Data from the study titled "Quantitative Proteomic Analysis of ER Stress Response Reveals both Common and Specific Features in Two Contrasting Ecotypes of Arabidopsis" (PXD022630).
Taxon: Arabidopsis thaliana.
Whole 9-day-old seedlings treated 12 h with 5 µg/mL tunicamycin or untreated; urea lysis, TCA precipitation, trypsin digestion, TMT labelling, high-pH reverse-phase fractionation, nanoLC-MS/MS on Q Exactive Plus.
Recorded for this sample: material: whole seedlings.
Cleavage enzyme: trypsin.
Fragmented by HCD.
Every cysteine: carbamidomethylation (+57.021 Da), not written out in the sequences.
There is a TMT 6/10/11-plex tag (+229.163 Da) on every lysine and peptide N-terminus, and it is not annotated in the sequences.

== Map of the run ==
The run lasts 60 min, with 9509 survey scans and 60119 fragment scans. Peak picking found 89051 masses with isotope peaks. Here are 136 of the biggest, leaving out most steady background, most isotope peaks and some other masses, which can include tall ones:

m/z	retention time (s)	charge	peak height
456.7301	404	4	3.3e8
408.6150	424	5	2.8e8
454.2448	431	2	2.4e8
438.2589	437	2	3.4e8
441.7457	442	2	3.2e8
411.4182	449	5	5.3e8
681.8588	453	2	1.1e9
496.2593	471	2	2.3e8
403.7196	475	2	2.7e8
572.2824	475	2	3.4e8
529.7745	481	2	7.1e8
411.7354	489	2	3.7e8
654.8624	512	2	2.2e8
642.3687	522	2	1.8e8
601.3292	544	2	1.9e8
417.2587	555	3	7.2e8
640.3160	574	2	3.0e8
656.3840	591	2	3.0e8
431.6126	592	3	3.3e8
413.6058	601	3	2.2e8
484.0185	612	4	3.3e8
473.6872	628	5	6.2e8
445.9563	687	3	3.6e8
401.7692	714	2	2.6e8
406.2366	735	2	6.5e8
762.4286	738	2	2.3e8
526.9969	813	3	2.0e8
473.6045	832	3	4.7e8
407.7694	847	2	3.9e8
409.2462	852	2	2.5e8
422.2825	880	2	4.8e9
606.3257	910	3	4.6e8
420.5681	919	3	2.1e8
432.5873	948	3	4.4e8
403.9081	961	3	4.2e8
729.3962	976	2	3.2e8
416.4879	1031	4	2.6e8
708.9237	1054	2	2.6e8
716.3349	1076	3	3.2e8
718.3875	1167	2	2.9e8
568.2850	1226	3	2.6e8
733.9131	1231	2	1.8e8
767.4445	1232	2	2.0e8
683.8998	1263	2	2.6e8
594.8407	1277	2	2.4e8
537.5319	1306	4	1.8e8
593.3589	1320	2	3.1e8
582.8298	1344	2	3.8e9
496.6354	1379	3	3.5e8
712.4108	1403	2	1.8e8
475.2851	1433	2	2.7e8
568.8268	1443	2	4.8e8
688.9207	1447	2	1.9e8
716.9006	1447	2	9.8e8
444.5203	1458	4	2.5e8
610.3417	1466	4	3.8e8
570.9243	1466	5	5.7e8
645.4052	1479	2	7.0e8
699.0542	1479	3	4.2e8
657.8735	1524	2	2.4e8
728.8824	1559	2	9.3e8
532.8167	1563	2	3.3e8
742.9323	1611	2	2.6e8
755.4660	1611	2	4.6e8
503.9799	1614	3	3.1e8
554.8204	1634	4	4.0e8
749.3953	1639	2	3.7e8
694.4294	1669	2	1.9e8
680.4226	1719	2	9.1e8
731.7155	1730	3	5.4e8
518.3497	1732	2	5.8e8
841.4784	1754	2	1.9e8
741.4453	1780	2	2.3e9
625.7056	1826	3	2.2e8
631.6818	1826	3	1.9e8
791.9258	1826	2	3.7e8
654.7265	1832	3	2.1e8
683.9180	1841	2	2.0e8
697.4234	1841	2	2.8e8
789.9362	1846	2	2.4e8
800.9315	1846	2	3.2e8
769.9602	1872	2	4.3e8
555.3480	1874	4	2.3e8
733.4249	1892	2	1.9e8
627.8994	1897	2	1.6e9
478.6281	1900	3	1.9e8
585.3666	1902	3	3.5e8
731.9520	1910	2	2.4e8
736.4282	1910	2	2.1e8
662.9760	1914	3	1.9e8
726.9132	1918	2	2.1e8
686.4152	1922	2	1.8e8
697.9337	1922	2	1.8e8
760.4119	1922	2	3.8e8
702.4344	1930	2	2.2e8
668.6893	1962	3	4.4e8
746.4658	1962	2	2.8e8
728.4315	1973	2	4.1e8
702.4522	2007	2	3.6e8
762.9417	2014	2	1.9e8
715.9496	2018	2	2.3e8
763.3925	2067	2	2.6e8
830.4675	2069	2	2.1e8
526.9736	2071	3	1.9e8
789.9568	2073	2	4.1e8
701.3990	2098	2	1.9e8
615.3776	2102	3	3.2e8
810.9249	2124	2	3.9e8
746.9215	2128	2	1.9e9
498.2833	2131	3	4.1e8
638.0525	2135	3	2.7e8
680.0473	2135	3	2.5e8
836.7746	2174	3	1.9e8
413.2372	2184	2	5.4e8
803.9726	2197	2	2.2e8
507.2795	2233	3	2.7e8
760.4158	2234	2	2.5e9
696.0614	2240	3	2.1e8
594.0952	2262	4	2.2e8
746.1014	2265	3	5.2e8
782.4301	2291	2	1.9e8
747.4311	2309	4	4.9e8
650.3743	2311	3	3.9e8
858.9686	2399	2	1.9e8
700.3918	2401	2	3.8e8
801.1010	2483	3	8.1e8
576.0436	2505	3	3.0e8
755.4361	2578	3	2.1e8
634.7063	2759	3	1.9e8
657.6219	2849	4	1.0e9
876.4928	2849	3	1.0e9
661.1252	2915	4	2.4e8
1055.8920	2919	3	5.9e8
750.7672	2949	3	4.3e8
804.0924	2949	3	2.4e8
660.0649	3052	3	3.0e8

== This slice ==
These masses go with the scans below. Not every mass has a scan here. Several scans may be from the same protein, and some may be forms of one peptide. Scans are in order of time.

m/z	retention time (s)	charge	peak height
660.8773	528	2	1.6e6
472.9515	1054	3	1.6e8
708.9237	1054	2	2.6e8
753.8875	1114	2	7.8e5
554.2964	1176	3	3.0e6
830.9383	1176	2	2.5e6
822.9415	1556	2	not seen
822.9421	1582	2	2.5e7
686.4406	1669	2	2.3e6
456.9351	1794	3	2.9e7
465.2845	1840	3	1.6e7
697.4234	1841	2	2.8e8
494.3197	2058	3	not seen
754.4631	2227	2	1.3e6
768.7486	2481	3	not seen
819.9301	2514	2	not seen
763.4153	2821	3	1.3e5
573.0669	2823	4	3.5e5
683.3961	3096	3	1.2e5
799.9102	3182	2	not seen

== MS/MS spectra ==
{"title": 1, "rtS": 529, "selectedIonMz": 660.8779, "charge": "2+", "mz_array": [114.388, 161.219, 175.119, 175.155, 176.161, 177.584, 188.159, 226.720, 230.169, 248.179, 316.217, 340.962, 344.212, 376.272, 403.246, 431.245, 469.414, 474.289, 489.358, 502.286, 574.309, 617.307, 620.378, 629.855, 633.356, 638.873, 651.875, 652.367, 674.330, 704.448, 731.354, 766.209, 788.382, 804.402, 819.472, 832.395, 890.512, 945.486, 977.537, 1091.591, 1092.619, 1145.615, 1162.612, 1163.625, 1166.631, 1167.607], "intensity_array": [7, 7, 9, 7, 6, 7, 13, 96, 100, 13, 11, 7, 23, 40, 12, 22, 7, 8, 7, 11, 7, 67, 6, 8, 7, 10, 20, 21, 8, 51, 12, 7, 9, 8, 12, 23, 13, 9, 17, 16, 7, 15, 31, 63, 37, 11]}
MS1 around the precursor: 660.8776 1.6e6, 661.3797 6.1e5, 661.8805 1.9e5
Explained peaks: y1 +K (376.272), y2 +L (489.358), y5 +GGT (704.448), y6 +D (819.472), y7 +A (890.512), y8 +S (977.537), b1 +N (344.212), b2 +S (431.245), b3 +A (502.286), b4 +D (617.307), b5 +G (674.330), b6 +G (731.354), b7 +T (832.395), b8 +L (945.486), a1 (316.217), a2 (403.246), a3 (474.289), a7 (804.402), precursor-H2O²⁺ (651.875), precursor-NH3²⁺ (652.367), tag ion (230.169)
Top hit: NSADGGTLK
How sure: 99%
Alternative assignments: none close
Protein: Glycine-rich domain-containing protein 1 (C24_LOCUS8498, A0A5S9X0M6)

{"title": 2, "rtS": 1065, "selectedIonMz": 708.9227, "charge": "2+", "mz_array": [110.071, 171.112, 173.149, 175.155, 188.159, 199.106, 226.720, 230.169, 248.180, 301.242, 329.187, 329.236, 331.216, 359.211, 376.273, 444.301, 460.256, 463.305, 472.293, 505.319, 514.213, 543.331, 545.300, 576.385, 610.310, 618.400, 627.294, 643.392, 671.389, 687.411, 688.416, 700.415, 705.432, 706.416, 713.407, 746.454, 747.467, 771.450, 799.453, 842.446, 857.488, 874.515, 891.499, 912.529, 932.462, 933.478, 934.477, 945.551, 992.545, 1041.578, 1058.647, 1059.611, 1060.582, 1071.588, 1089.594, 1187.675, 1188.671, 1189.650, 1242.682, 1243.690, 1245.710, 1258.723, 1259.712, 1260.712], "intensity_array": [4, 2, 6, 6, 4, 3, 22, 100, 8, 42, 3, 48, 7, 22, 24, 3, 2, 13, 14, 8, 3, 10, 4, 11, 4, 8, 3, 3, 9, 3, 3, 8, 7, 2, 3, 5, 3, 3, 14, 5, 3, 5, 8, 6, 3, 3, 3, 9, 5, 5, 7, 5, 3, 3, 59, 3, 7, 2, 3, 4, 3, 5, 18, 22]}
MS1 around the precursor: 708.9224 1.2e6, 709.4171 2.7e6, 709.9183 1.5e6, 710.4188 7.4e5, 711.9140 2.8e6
Explained peaks: y1 +K (376.273), y2 +E (505.319), y3 +I (618.400), y4 +Q (746.454), y5 +Q (874.515), y6 +A (945.551), y7 +L (1058.647), b1 +E (359.211), b2 +L (472.293), b3 +A (543.331), b4 +Q (671.389), b5 +Q (799.453), b6 +I (912.529), b7 +E (1041.578), y5-NH3 (857.488), a1 (331.216), a2 (444.301), a4 (643.392), a5 (771.450), precursor-NH3²⁺ (700.415), tag ion (230.169), y4+i (747.467)
Top hit: ELAQQIEK
How sure: 99%
Alternative assignments: none close
Protein: Eukaryotic initiation factor 4A-1 (EIF4A1, P41376) (or a close relative)

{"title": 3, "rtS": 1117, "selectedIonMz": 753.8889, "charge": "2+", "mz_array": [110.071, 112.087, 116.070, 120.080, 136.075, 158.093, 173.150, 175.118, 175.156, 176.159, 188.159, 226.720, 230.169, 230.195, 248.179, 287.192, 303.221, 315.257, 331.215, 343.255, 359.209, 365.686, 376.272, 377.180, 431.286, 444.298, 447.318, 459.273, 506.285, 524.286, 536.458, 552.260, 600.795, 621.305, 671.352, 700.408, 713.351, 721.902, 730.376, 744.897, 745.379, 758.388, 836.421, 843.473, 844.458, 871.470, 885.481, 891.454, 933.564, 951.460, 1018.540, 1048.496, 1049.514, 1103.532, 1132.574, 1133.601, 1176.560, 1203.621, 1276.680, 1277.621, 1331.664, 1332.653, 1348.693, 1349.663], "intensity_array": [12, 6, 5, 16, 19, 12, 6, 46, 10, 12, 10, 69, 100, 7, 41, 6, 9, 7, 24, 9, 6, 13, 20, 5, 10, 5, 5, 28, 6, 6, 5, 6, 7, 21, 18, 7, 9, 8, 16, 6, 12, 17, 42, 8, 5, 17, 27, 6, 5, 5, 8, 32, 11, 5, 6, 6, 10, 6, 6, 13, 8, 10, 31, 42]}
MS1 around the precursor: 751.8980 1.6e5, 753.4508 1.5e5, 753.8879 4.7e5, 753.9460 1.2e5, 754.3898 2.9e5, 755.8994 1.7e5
Explained peaks: y1 +R (175.118), y7 (836.421), y8 +D (951.460), y9 +P (1048.496), y10 +Q (1176.560), b1 +T (331.215), b2 +Q (459.273), b4 +PD (671.352), b5 +S (758.388), b6 +L (871.470), b7 +F (1018.540), b8 +N (1132.574), b9 +A (1203.621), b10 +E (1332.653), y1-NH3 (158.093), a1 (303.221), a2 (431.286), a6 (843.473), precursor-NH3²⁺ (745.379), Imm-R-NH3 (112.087), Imm-F (120.080), tag ion (230.169), y9+i (1049.514)
Top hit: TQPDSLFNAER
How sure: 99%
Alternative assignments: none close
Protein: Glycine-rich domain-containing protein 1 (C24_LOCUS8498, A0A5S9X0M6) (or a close relative)

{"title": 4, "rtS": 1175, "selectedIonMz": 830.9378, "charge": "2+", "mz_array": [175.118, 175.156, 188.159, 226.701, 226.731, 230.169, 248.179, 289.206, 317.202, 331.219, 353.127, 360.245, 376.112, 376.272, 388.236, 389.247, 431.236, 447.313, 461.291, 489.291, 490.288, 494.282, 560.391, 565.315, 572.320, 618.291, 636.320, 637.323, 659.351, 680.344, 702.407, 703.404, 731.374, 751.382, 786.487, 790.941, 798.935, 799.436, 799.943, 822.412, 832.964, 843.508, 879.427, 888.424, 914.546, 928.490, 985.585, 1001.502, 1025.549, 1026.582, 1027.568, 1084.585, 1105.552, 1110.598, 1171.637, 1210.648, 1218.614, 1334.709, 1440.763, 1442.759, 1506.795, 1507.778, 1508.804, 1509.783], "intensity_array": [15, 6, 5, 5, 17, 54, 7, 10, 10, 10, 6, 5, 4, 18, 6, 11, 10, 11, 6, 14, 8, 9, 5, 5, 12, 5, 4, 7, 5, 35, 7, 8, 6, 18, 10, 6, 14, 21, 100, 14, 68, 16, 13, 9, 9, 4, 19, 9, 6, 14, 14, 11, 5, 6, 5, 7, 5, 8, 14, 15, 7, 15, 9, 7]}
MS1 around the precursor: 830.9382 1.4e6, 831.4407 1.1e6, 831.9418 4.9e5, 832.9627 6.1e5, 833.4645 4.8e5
Explained peaks: y1 +R (175.118), y3 +IT (389.247), y6 +ALE (702.407), y8 +PE (928.490), y9 +P (1025.549), y11²⁺ +TM[Oxidation] (637.323), b1 +S (317.202), b2 +A (388.236), b3 +T (489.291), b4 +M[Oxidation] (636.320), b4-CH4SO (572.320), a1 (289.206), a2 (360.245), a3 (461.291), precursor-CH4SO²⁺ (798.935), precursor-NH3²⁺ (822.412), tag ion (230.169), b3+i (490.288), precursor-CH4SO²⁺+i (799.436)
Top hit: SATM[Oxidation]PPEALEITR
How sure: 95%
Alternative assignments: none close
Protein: Eukaryotic initiation factor 4A-1 (EIF4A1, P41376) (or a close relative)

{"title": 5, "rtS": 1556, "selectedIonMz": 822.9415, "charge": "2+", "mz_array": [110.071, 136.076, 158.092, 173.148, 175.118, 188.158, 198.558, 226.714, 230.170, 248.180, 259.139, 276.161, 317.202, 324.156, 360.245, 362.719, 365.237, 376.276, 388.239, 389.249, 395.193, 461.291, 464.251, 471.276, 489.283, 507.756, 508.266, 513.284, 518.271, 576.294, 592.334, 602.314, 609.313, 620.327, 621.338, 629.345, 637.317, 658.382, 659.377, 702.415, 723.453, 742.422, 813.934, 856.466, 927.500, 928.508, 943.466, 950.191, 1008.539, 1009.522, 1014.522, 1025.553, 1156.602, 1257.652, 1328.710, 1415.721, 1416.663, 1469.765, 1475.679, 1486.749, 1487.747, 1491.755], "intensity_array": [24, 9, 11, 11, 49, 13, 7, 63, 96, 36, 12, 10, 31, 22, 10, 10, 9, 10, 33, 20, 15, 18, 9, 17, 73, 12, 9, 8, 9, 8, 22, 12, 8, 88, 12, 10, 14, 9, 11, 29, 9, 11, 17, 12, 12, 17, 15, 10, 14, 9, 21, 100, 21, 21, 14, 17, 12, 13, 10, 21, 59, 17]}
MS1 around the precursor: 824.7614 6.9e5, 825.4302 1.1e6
Compared with scan 4, the neutral mass is about 15.99 Da lighter. Recurring here: that scan's b1, b2, b3, y1, y3, y6, y8 and y9. Shifted by that mass: scan 4's b4 to 620.327.
Explained peaks: y1 +R (175.118), y2 +T (276.161), y3 +I (389.249), y6 +ALE (702.415), y8 +PE (928.508), y9 +P (1025.553), y9²⁺ (513.284), y10 +M (1156.602), y11 +T (1257.652), y12 +A (1328.710), b1 +S (317.202), b2 +A (388.239), b3 +T (489.283), b4 +M (620.327), b7 +PPE (943.466), b8 +A (1014.522), y1-NH3 (158.092), y2-NH3 (259.139), y9-NH3 (1008.539), b3-H2O (471.276), b4-H2O (602.314), a2 (360.245), a3 (461.291), a4 (592.334), precursor-H2O²⁺ (813.934), internal PPE (324.156), internal PPEA (395.193), internal PPEALE (637.317), tag ion (230.170), b4+i (621.338)
Top hit: SATMPPEALEITR
How sure: 99%
Alternative assignments: none close
Protein: Eukaryotic initiation factor 4A-1 (EIF4A1, P41376) (or a close relative)

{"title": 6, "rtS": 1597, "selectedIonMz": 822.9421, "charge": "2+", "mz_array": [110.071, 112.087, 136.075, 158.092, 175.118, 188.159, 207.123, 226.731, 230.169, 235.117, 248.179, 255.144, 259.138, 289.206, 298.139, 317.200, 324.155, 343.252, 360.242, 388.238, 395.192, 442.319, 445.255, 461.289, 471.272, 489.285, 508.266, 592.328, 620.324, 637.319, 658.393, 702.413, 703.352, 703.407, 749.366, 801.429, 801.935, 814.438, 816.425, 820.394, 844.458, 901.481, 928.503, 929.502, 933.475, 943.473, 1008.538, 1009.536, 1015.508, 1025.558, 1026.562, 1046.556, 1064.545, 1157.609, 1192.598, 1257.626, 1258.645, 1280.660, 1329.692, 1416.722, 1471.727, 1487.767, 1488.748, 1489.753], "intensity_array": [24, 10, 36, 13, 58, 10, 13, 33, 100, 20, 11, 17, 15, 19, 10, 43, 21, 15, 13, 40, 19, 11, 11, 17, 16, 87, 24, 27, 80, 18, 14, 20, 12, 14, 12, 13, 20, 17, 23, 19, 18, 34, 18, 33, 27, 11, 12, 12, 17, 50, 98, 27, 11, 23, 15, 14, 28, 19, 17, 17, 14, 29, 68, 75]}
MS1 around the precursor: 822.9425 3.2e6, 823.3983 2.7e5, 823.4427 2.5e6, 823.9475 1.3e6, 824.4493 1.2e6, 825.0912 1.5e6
The same precursor as scan 5. Recurring here: scan 5's b2, b3, b4, b7, y1, y6, y8 and y9.
Explained peaks: y1 +R (175.118), y6 (702.413), y8 +PE (928.503), y9 +P (1025.558), b1 +S (317.200), b2 +A (388.238), b3 +T (489.285), b4 +M (620.324), b7 +PPE (943.473), y1-NH3 (158.092), y2-NH3 (259.138), y9-NH3 (1008.538), b3-H2O (471.272), a1 (289.206), a2 (360.242), a3 (461.289), a4 (592.328), internal PEA (298.139), internal PPE (324.155), internal PPEA (395.192), internal PPEAL (508.266), internal PPEALE (637.319), Imm-R-NH3 (112.087), tag ion (230.169), y6+i (703.407), y9-NH3+i (1009.536)
Top hit: SATMPPEALEITR
How sure: 99%
Alternative assignments: none close
Protein: Eukaryotic initiation factor 4A-1 (EIF4A1, P41376) (or a close relative)

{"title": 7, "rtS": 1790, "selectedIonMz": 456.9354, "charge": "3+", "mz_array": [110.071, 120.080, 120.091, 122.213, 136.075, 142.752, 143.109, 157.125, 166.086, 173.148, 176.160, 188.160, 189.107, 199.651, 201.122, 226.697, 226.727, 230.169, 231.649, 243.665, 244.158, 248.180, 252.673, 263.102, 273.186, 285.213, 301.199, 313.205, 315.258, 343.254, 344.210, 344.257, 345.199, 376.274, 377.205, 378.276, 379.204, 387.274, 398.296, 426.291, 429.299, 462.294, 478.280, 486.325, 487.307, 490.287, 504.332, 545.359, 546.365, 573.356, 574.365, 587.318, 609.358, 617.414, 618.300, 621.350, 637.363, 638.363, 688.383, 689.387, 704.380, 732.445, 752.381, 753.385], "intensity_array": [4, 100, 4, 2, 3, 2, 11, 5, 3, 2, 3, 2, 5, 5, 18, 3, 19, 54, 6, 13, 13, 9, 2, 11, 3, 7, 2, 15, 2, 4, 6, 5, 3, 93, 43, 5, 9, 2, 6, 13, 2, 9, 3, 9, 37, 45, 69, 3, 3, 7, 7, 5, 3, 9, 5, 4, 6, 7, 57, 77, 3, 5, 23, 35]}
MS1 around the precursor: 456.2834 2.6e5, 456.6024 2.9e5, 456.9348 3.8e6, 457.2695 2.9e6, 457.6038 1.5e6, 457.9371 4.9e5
Explained peaks: y1 +K (376.274), y2 +Q (504.332), y2²⁺ (252.673), y3 +I (617.414), y4 +D (732.445), b1 +M[Oxidation] (377.205), b2 +L (490.287), b3 +F (637.363), b4 +D (752.381), y2-H2O (486.325), y2-NH3 (487.307), y2-NH3²⁺ (244.158), b2-CH4SO (426.291), b3-CH4SO (573.356), b4-CH4SO (688.383), a2 (462.294), a3 (609.358), internal FD (263.102), Imm-F (120.080), tag ion (230.169)
Top hit: M[Oxidation]LFDIQK
How sure: 99%
Alternative assignments: none close
Protein: Eukaryotic initiation factor 4A-1 (EIF4A1, P41376) (or a close relative)

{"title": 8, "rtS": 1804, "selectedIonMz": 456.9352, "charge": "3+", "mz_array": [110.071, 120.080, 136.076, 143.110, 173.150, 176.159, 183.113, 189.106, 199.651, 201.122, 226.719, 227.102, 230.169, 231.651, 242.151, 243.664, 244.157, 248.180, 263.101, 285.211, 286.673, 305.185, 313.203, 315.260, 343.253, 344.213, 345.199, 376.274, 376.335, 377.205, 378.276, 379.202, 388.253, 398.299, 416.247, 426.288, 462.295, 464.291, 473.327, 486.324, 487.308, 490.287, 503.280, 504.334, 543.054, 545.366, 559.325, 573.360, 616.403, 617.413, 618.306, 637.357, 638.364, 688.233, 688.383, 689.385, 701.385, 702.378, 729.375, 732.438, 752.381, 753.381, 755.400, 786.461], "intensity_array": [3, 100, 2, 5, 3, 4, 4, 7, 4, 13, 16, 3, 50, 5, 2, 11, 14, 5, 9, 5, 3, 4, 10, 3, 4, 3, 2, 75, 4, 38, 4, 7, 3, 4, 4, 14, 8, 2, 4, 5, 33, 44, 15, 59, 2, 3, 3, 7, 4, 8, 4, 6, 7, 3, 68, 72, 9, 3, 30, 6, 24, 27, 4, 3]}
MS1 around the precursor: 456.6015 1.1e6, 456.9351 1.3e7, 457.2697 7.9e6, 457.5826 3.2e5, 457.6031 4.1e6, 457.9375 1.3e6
The same precursor as scan 7 and at about the same time. Shared peaks include that scan's b1, b2, b3, b4, y1, y2, y3 and y4.
Explained peaks: y1 +K (376.274), y2 +Q (504.334), y3 +I (617.413), y4 +D (732.438), b1 +M[Oxidation] (377.205), b2 +L (490.287), b3 +F (637.357), b4 +D (752.381), y2-H2O (486.324), y2-NH3 (487.308), y2-NH3²⁺ (244.157), b2-CH4SO (426.288), b3-CH4SO (573.360), b4-CH4SO (688.383), a2 (462.295), internal IQ (242.151), internal FD (263.101), Imm-F (120.080), tag ion (230.169)
Top hit: M[Oxidation]LFDIQK
How sure: 99%
Alternative assignments: none close
Protein: Eukaryotic initiation factor 4A-1 (EIF4A1, P41376) (or a close relative)

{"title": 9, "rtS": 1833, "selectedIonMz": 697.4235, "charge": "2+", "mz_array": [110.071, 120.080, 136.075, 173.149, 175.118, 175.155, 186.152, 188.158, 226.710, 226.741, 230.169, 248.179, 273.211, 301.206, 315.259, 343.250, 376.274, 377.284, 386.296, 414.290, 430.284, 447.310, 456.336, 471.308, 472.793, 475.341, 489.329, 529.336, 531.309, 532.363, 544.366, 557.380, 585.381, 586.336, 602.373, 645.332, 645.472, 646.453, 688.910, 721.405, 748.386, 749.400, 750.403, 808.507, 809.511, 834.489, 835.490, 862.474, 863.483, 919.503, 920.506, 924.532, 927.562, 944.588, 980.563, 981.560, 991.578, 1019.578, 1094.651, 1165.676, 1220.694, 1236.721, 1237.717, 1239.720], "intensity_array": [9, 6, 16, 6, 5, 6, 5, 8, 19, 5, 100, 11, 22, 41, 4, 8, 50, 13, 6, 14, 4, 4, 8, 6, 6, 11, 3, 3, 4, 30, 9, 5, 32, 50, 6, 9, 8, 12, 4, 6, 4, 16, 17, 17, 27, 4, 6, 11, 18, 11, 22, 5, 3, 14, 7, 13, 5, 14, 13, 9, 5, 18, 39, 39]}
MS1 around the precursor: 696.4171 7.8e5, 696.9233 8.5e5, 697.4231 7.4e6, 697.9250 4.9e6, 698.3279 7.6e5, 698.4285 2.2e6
Explained peaks: y1 +K (376.274), y2 +V (475.341), y3 +G (532.363), y5 +YL (808.507), y7 +GD (980.563), b1 +A (301.206), b2 +L (414.290), b3 +G (471.308), b4 +D (586.336), b5 +Y (749.400), b6 +L (862.474), b7 +G (919.503), a1 (273.211), a2 (386.296), a5 (721.405), a6 (834.489), precursor-NH3²⁺ (688.910), Imm-Y (136.075), tag ion (230.169), y1+i (377.284)
Top hit: ALGDYLGVK
How sure: 99%
Alternative assignments: none close
Protein: Eukaryotic initiation factor 4A-1 (EIF4A1, P41376) (or a close relative)

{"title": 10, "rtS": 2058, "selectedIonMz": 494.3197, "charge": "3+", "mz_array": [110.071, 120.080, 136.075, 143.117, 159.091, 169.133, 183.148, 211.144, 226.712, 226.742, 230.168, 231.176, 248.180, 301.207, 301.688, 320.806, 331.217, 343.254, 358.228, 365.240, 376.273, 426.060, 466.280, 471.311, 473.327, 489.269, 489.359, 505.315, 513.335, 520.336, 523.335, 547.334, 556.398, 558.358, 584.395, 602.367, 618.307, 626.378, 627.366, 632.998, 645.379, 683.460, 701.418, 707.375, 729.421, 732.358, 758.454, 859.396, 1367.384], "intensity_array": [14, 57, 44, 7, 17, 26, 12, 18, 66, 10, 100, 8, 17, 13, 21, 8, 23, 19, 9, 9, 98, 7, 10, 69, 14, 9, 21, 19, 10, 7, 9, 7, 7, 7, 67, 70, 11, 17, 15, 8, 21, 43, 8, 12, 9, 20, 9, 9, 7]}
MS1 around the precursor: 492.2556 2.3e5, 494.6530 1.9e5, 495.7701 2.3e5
Explained peaks: y1 +K (376.273), y2 +E (505.315), y3 +P (602.367), y3²⁺ (301.688), b1 +I (343.254), b2 +Q (471.311), b3 +L (584.395), b4 +V (683.460), a3 (556.398), tag ion (230.168), tag ion+i (231.176)
Top hit: IQLVPVPEK
How sure: 99%
Alternative assignments: none close
Protein: Berberine bridge enzyme-like 10 (At1g30720, Q9SA87)

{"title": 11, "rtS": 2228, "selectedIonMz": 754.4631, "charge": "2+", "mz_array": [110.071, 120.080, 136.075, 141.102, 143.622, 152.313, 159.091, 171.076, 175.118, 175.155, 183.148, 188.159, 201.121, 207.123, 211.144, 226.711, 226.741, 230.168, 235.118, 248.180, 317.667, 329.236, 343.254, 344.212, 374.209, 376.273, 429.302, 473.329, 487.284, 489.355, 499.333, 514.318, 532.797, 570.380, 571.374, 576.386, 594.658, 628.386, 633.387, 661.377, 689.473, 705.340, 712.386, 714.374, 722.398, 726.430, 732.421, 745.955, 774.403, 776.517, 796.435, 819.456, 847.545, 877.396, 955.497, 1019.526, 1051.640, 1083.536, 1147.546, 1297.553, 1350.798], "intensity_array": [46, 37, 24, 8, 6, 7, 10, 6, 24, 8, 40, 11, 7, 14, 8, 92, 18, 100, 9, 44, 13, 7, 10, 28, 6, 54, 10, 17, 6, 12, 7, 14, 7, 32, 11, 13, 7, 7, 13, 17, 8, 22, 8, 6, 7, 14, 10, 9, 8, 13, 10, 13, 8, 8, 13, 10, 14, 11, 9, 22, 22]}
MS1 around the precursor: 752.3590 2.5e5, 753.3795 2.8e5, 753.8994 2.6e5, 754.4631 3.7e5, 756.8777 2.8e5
Explained peaks: y1 +K (376.273), y2 +L (489.355), y3 +S (576.386), y4 +L (689.473), y5 +S (776.517), y6 +A (847.545), y8 +GF (1051.640), b1 +N (344.212), b3 +LG (514.318), b4 +F (661.377), b5 +A (732.421), b6 +S (819.456), a2 (429.302), a4 (633.387), precursor-NH3²⁺ (745.955), Imm-F (120.080), tag ion (230.168)
Top hit: NLGFASLSLK
How sure: 99%
Alternative assignments: none close
Protein: Glycine-rich domain-containing protein 1 (C24_LOCUS8498, A0A5S9X0M6)

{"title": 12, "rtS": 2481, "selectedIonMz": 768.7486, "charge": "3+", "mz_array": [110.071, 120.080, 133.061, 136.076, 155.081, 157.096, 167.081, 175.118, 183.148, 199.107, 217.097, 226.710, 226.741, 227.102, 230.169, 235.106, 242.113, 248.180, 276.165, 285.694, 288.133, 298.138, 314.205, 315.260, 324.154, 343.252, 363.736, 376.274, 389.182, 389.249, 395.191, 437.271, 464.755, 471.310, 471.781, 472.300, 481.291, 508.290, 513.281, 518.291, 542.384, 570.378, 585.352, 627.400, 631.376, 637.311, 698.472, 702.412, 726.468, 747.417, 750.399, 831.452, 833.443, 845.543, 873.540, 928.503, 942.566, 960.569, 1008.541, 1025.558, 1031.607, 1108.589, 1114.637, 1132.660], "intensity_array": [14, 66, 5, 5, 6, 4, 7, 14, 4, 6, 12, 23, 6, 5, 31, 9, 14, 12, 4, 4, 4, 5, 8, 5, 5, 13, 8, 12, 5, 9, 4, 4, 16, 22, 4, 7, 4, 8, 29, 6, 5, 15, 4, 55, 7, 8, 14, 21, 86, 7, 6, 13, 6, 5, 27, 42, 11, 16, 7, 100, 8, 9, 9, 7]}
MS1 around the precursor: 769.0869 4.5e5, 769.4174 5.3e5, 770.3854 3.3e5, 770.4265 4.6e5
Relative to scan 4, this peptide measures about 643.36 Da heavier. Recurring here: that scan's y1, y3, y6, y8 and y9. Shifted by that mass: scan 4's b1 to 960.569 (b7 here), b2 to 1031.607 (b8 here), b3 to 1132.660 (b9 here).
Explained peaks: y1 +R (175.118), y2 +T (276.165), y3 +I (389.249), y4 +E (518.291), y5 +L (631.376), y6 +A (702.412), y7 +E (831.452), y8 +P (928.503), y8²⁺ (464.755), y9 +P (1025.558), y9²⁺ (513.281), b1 +I (343.252), b2 +Q (471.310), b3 +V (570.378), b4 +G (627.400), b5 +V (726.468), b6 +F (873.540), b7 +S (960.569), b8 +A (1031.607), b9 +T (1132.660), y9-NH3 (1008.541), y10-CH4SO (1108.589), b7-H2O (942.566), b9-H2O (1114.637), a1 (315.260), a3 (542.384), a5 (698.472), a6 (845.543), precursor-CH4SO³⁺ (747.417), internal VG (157.096), internal PE-CO (199.107), internal FS-H2O (217.097), internal PE (227.102), internal FS (235.106), internal PEA (298.138), internal PPE (324.154), internal PPEA (395.191), internal PPEALE (637.311), Imm-F (120.080), tag ion (230.169)
Top hit: IQVGVFSATM[Oxidation]PPEALEITR
How sure: 99%
Alternative assignments: none close
Protein: Eukaryotic initiation factor 4A-1 (EIF4A1, P41376) (or a close relative)

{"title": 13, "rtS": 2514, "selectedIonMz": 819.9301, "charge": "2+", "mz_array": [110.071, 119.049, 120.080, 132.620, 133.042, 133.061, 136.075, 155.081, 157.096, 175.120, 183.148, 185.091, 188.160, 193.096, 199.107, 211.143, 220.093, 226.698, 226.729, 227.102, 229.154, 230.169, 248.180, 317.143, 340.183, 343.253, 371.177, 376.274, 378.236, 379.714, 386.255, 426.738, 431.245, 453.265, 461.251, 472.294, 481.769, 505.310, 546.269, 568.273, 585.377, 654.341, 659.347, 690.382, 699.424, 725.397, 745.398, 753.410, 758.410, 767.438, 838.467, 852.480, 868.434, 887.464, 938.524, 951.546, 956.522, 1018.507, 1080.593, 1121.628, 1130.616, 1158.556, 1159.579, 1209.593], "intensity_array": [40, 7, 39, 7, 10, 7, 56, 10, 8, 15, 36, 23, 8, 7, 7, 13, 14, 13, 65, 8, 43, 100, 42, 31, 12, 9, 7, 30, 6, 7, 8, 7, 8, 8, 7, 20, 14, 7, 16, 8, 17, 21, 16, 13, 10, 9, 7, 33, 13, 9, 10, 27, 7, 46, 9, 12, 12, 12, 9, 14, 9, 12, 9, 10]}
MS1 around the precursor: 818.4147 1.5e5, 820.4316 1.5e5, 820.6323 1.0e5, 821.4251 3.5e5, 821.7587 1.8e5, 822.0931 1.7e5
Explained peaks: y1 +N (133.061), y2 +S (220.093), y3 +P (317.143), b3 +FYN (654.341), b4 +V (753.410), b5 +V (852.480), b6 +V (951.546), b7 +E (1080.593), y8-H2O (868.434), internal ELP (340.183), Imm-F (120.080), Imm-Y (136.075), tag ion (230.169)
Top hit: FYNVVVEELPSN
How sure: 99%
Alternative assignments: none close
Protein: Eukaryotic initiation factor 4A-1 (EIF4A1, P41376) (or a close relative)

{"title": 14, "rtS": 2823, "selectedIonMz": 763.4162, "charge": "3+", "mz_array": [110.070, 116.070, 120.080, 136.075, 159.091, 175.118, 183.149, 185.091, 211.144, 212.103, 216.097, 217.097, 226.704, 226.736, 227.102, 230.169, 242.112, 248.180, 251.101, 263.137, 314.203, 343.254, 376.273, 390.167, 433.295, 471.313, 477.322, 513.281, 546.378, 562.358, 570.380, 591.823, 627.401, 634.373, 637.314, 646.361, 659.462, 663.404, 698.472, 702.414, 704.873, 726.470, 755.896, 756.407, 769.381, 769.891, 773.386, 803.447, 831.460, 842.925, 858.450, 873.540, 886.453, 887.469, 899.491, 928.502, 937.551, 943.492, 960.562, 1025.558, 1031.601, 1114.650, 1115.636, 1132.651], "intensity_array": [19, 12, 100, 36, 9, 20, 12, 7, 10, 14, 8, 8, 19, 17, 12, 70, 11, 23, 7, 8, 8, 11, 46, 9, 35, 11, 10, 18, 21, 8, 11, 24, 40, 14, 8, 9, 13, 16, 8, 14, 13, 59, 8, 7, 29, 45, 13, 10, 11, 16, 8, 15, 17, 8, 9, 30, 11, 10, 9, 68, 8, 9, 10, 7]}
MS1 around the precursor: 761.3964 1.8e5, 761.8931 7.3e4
Relative to scan 12, the neutral mass is about 16.00 Da lighter. Recurring here: scan 12's b8, b9, y1, y6, y7, y8, y9 and y9²⁺.
Explained peaks: y1 +R (175.118), y6 (702.414), y7 +E (831.460), y8 +P (928.502), y9 +P (1025.558), y9²⁺ (513.281), b1 +I (343.254), b2 +Q (471.313), b3 +V (570.380), b4 +G (627.401), b5 +V (726.470), b6 +F (873.540), b7 +S (960.562), b8 +A (1031.601), b9 +T (1132.651), y14-NH3²⁺ (773.386), b9-H2O (1114.650), b9-NH3 (1115.636), a5 (698.472), internal PPEALE (637.314), Imm-F (120.080), tag ion (230.169)
Top hit: IQVGVFSATMPPEALEITR
How sure: 99%
Alternative assignments: none close
Protein: Eukaryotic initiation factor 4A-1 (EIF4A1, P41376) (or a close relative)

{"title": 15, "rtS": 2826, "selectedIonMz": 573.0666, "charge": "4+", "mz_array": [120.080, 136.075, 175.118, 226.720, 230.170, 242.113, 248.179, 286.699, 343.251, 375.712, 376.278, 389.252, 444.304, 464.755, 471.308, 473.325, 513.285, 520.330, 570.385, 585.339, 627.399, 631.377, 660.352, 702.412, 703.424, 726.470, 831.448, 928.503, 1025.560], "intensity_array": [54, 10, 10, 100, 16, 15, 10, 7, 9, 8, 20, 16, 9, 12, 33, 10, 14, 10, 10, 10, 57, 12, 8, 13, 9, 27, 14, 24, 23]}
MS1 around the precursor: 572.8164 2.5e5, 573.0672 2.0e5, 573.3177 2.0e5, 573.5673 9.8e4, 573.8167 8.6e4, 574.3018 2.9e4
Explained peaks: y1 +R (175.118), y3 +IT (389.252), y5 +LE (631.377), y6 +A (702.412), y7 +E (831.448), y8 +P (928.503), y8²⁺ (464.755), y9 +P (1025.560), y9²⁺ (513.285), b1 +I (343.251), b2 +Q (471.308), b3 +V (570.385), b4 +G (627.399), b5 +V (726.470), Imm-F (120.080), tag ion (230.170), y6+i (703.424)
Top hit: IQVGVFSATMPPEALEITR picked at isotope +1
How sure: 99%
Alternative assignments: none close
Protein: Eukaryotic initiation factor 4A-1 (EIF4A1, P41376) (or a close relative)

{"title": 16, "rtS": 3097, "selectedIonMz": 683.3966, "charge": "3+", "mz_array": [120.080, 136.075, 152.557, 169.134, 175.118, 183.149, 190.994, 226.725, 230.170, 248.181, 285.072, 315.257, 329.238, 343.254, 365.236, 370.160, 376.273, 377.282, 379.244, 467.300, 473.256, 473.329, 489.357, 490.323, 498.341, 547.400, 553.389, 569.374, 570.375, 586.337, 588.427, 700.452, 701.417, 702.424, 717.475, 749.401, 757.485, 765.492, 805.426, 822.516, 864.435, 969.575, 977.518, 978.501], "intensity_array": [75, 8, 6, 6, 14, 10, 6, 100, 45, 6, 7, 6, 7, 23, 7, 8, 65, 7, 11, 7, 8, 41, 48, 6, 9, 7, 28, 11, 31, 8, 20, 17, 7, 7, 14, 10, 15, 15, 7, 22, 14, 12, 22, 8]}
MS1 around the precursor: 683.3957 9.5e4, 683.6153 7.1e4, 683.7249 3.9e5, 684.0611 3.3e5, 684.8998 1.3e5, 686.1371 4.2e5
Explained peaks: y1 +K (376.273), y2 +P (473.329), y3 +P (570.375), b2 +DQ (473.256), b3 +I (586.337), b4 +Y (749.401), b5 +D (864.435), b6 +I (977.518), Imm-F (120.080), Imm-Y (136.075), tag ion (230.170), y1+i (377.282)
Top hit: DQIYDIFQLLPPK
How sure: 99%
Alternative assignments: none close
Protein: Eukaryotic initiation factor 4A-1 (EIF4A1, P41376) (or a close relative)

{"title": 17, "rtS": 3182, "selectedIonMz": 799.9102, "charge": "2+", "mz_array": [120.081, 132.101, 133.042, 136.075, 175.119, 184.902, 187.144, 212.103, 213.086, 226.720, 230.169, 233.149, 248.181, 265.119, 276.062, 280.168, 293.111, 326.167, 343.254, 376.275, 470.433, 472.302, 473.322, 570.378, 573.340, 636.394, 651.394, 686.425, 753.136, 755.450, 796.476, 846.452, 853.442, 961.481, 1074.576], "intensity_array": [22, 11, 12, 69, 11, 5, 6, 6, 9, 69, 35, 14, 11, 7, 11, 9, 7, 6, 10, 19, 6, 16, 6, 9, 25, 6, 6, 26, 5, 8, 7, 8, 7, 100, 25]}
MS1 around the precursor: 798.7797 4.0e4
Explained peaks: y1 +L (132.101), y2 +T (233.149), b1 +L (343.254), b3 +ET (573.340), b4 +L (686.425), b5 +C (846.452), b6 +D (961.481), b7 +L (1074.576), internal YE-CO (265.119), internal CD (276.062), internal YE (293.111), Imm-C(cam) (133.042), Imm-Y (136.075), tag ion (230.169)
Top hit: LETLCDLYETL
How sure: 99%
Alternative assignments: none close
Protein: Eukaryotic initiation factor 4A-1 (EIF4A1, P41376) (or a close relative)

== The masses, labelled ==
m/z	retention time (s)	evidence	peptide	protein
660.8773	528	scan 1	NSADGGTLK	Glycine-rich domain-containing protein 1 (A0A5S9X0M6)
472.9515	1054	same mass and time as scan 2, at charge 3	ELAQQIEK	EIF4A1 (or a close relative)
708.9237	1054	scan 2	ELAQQIEK	EIF4A1 (or a close relative)
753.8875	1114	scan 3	TQPDSLFNAER	Glycine-rich domain-containing protein 1 (A0A5S9X0M6) (or a close relative)
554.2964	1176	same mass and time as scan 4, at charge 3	SATM[Oxidation]PPEALEITR	EIF4A1 (or a close relative)
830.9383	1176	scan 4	SATM[Oxidation]PPEALEITR	EIF4A1 (or a close relative)
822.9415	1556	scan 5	SATMPPEALEITR	EIF4A1 (or a close relative)
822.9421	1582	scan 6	SATMPPEALEITR	EIF4A1 (or a close relative)
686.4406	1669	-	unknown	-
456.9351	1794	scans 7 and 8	M[Oxidation]LFDIQK	EIF4A1 (or a close relative)
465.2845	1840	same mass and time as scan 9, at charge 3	ALGDYLGVK	EIF4A1 (or a close relative)
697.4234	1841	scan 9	ALGDYLGVK	EIF4A1 (or a close relative)
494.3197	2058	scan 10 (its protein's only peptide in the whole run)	IQLVPVPEK	At1g30720 (rests on one peptide)
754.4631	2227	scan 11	NLGFASLSLK	Glycine-rich domain-containing protein 1 (A0A5S9X0M6)
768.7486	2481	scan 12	IQVGVFSATM[Oxidation]PPEALEITR	EIF4A1 (or a close relative)
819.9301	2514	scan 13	FYNVVVEELPSN	EIF4A1 (or a close relative)
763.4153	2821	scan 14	IQVGVFSATMPPEALEITR	EIF4A1 (or a close relative)
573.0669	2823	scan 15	IQVGVFSATMPPEALEITR picked at isotope +1	EIF4A1 (or a close relative)
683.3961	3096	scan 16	DQIYDIFQLLPPK	EIF4A1 (or a close relative)
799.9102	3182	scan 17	LETLCDLYETL	EIF4A1 (or a close relative)

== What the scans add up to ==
- Scans 1, 3 and 11: 3 peptides of Glycine-rich domain-containing protein 1 (C24_LOCUS8498, A0A5S9X0M6). These scans cover residues 358-368, 412-421 and 515-523 of its 874 residues. 1 of the peptides could also come from a close relative.
- Scans 2, 4, 5, 6, 7, 8, 9, 12, 13, 14, 15, 16 and 17: 8 peptides of Eukaryotic initiation factor 4A-1 (EIF4A1, P41376). These scans cover residues 118-125, 129-137, 200-231, 266-276 and 389-407 of its 412 residues. Each could also come from a close relative.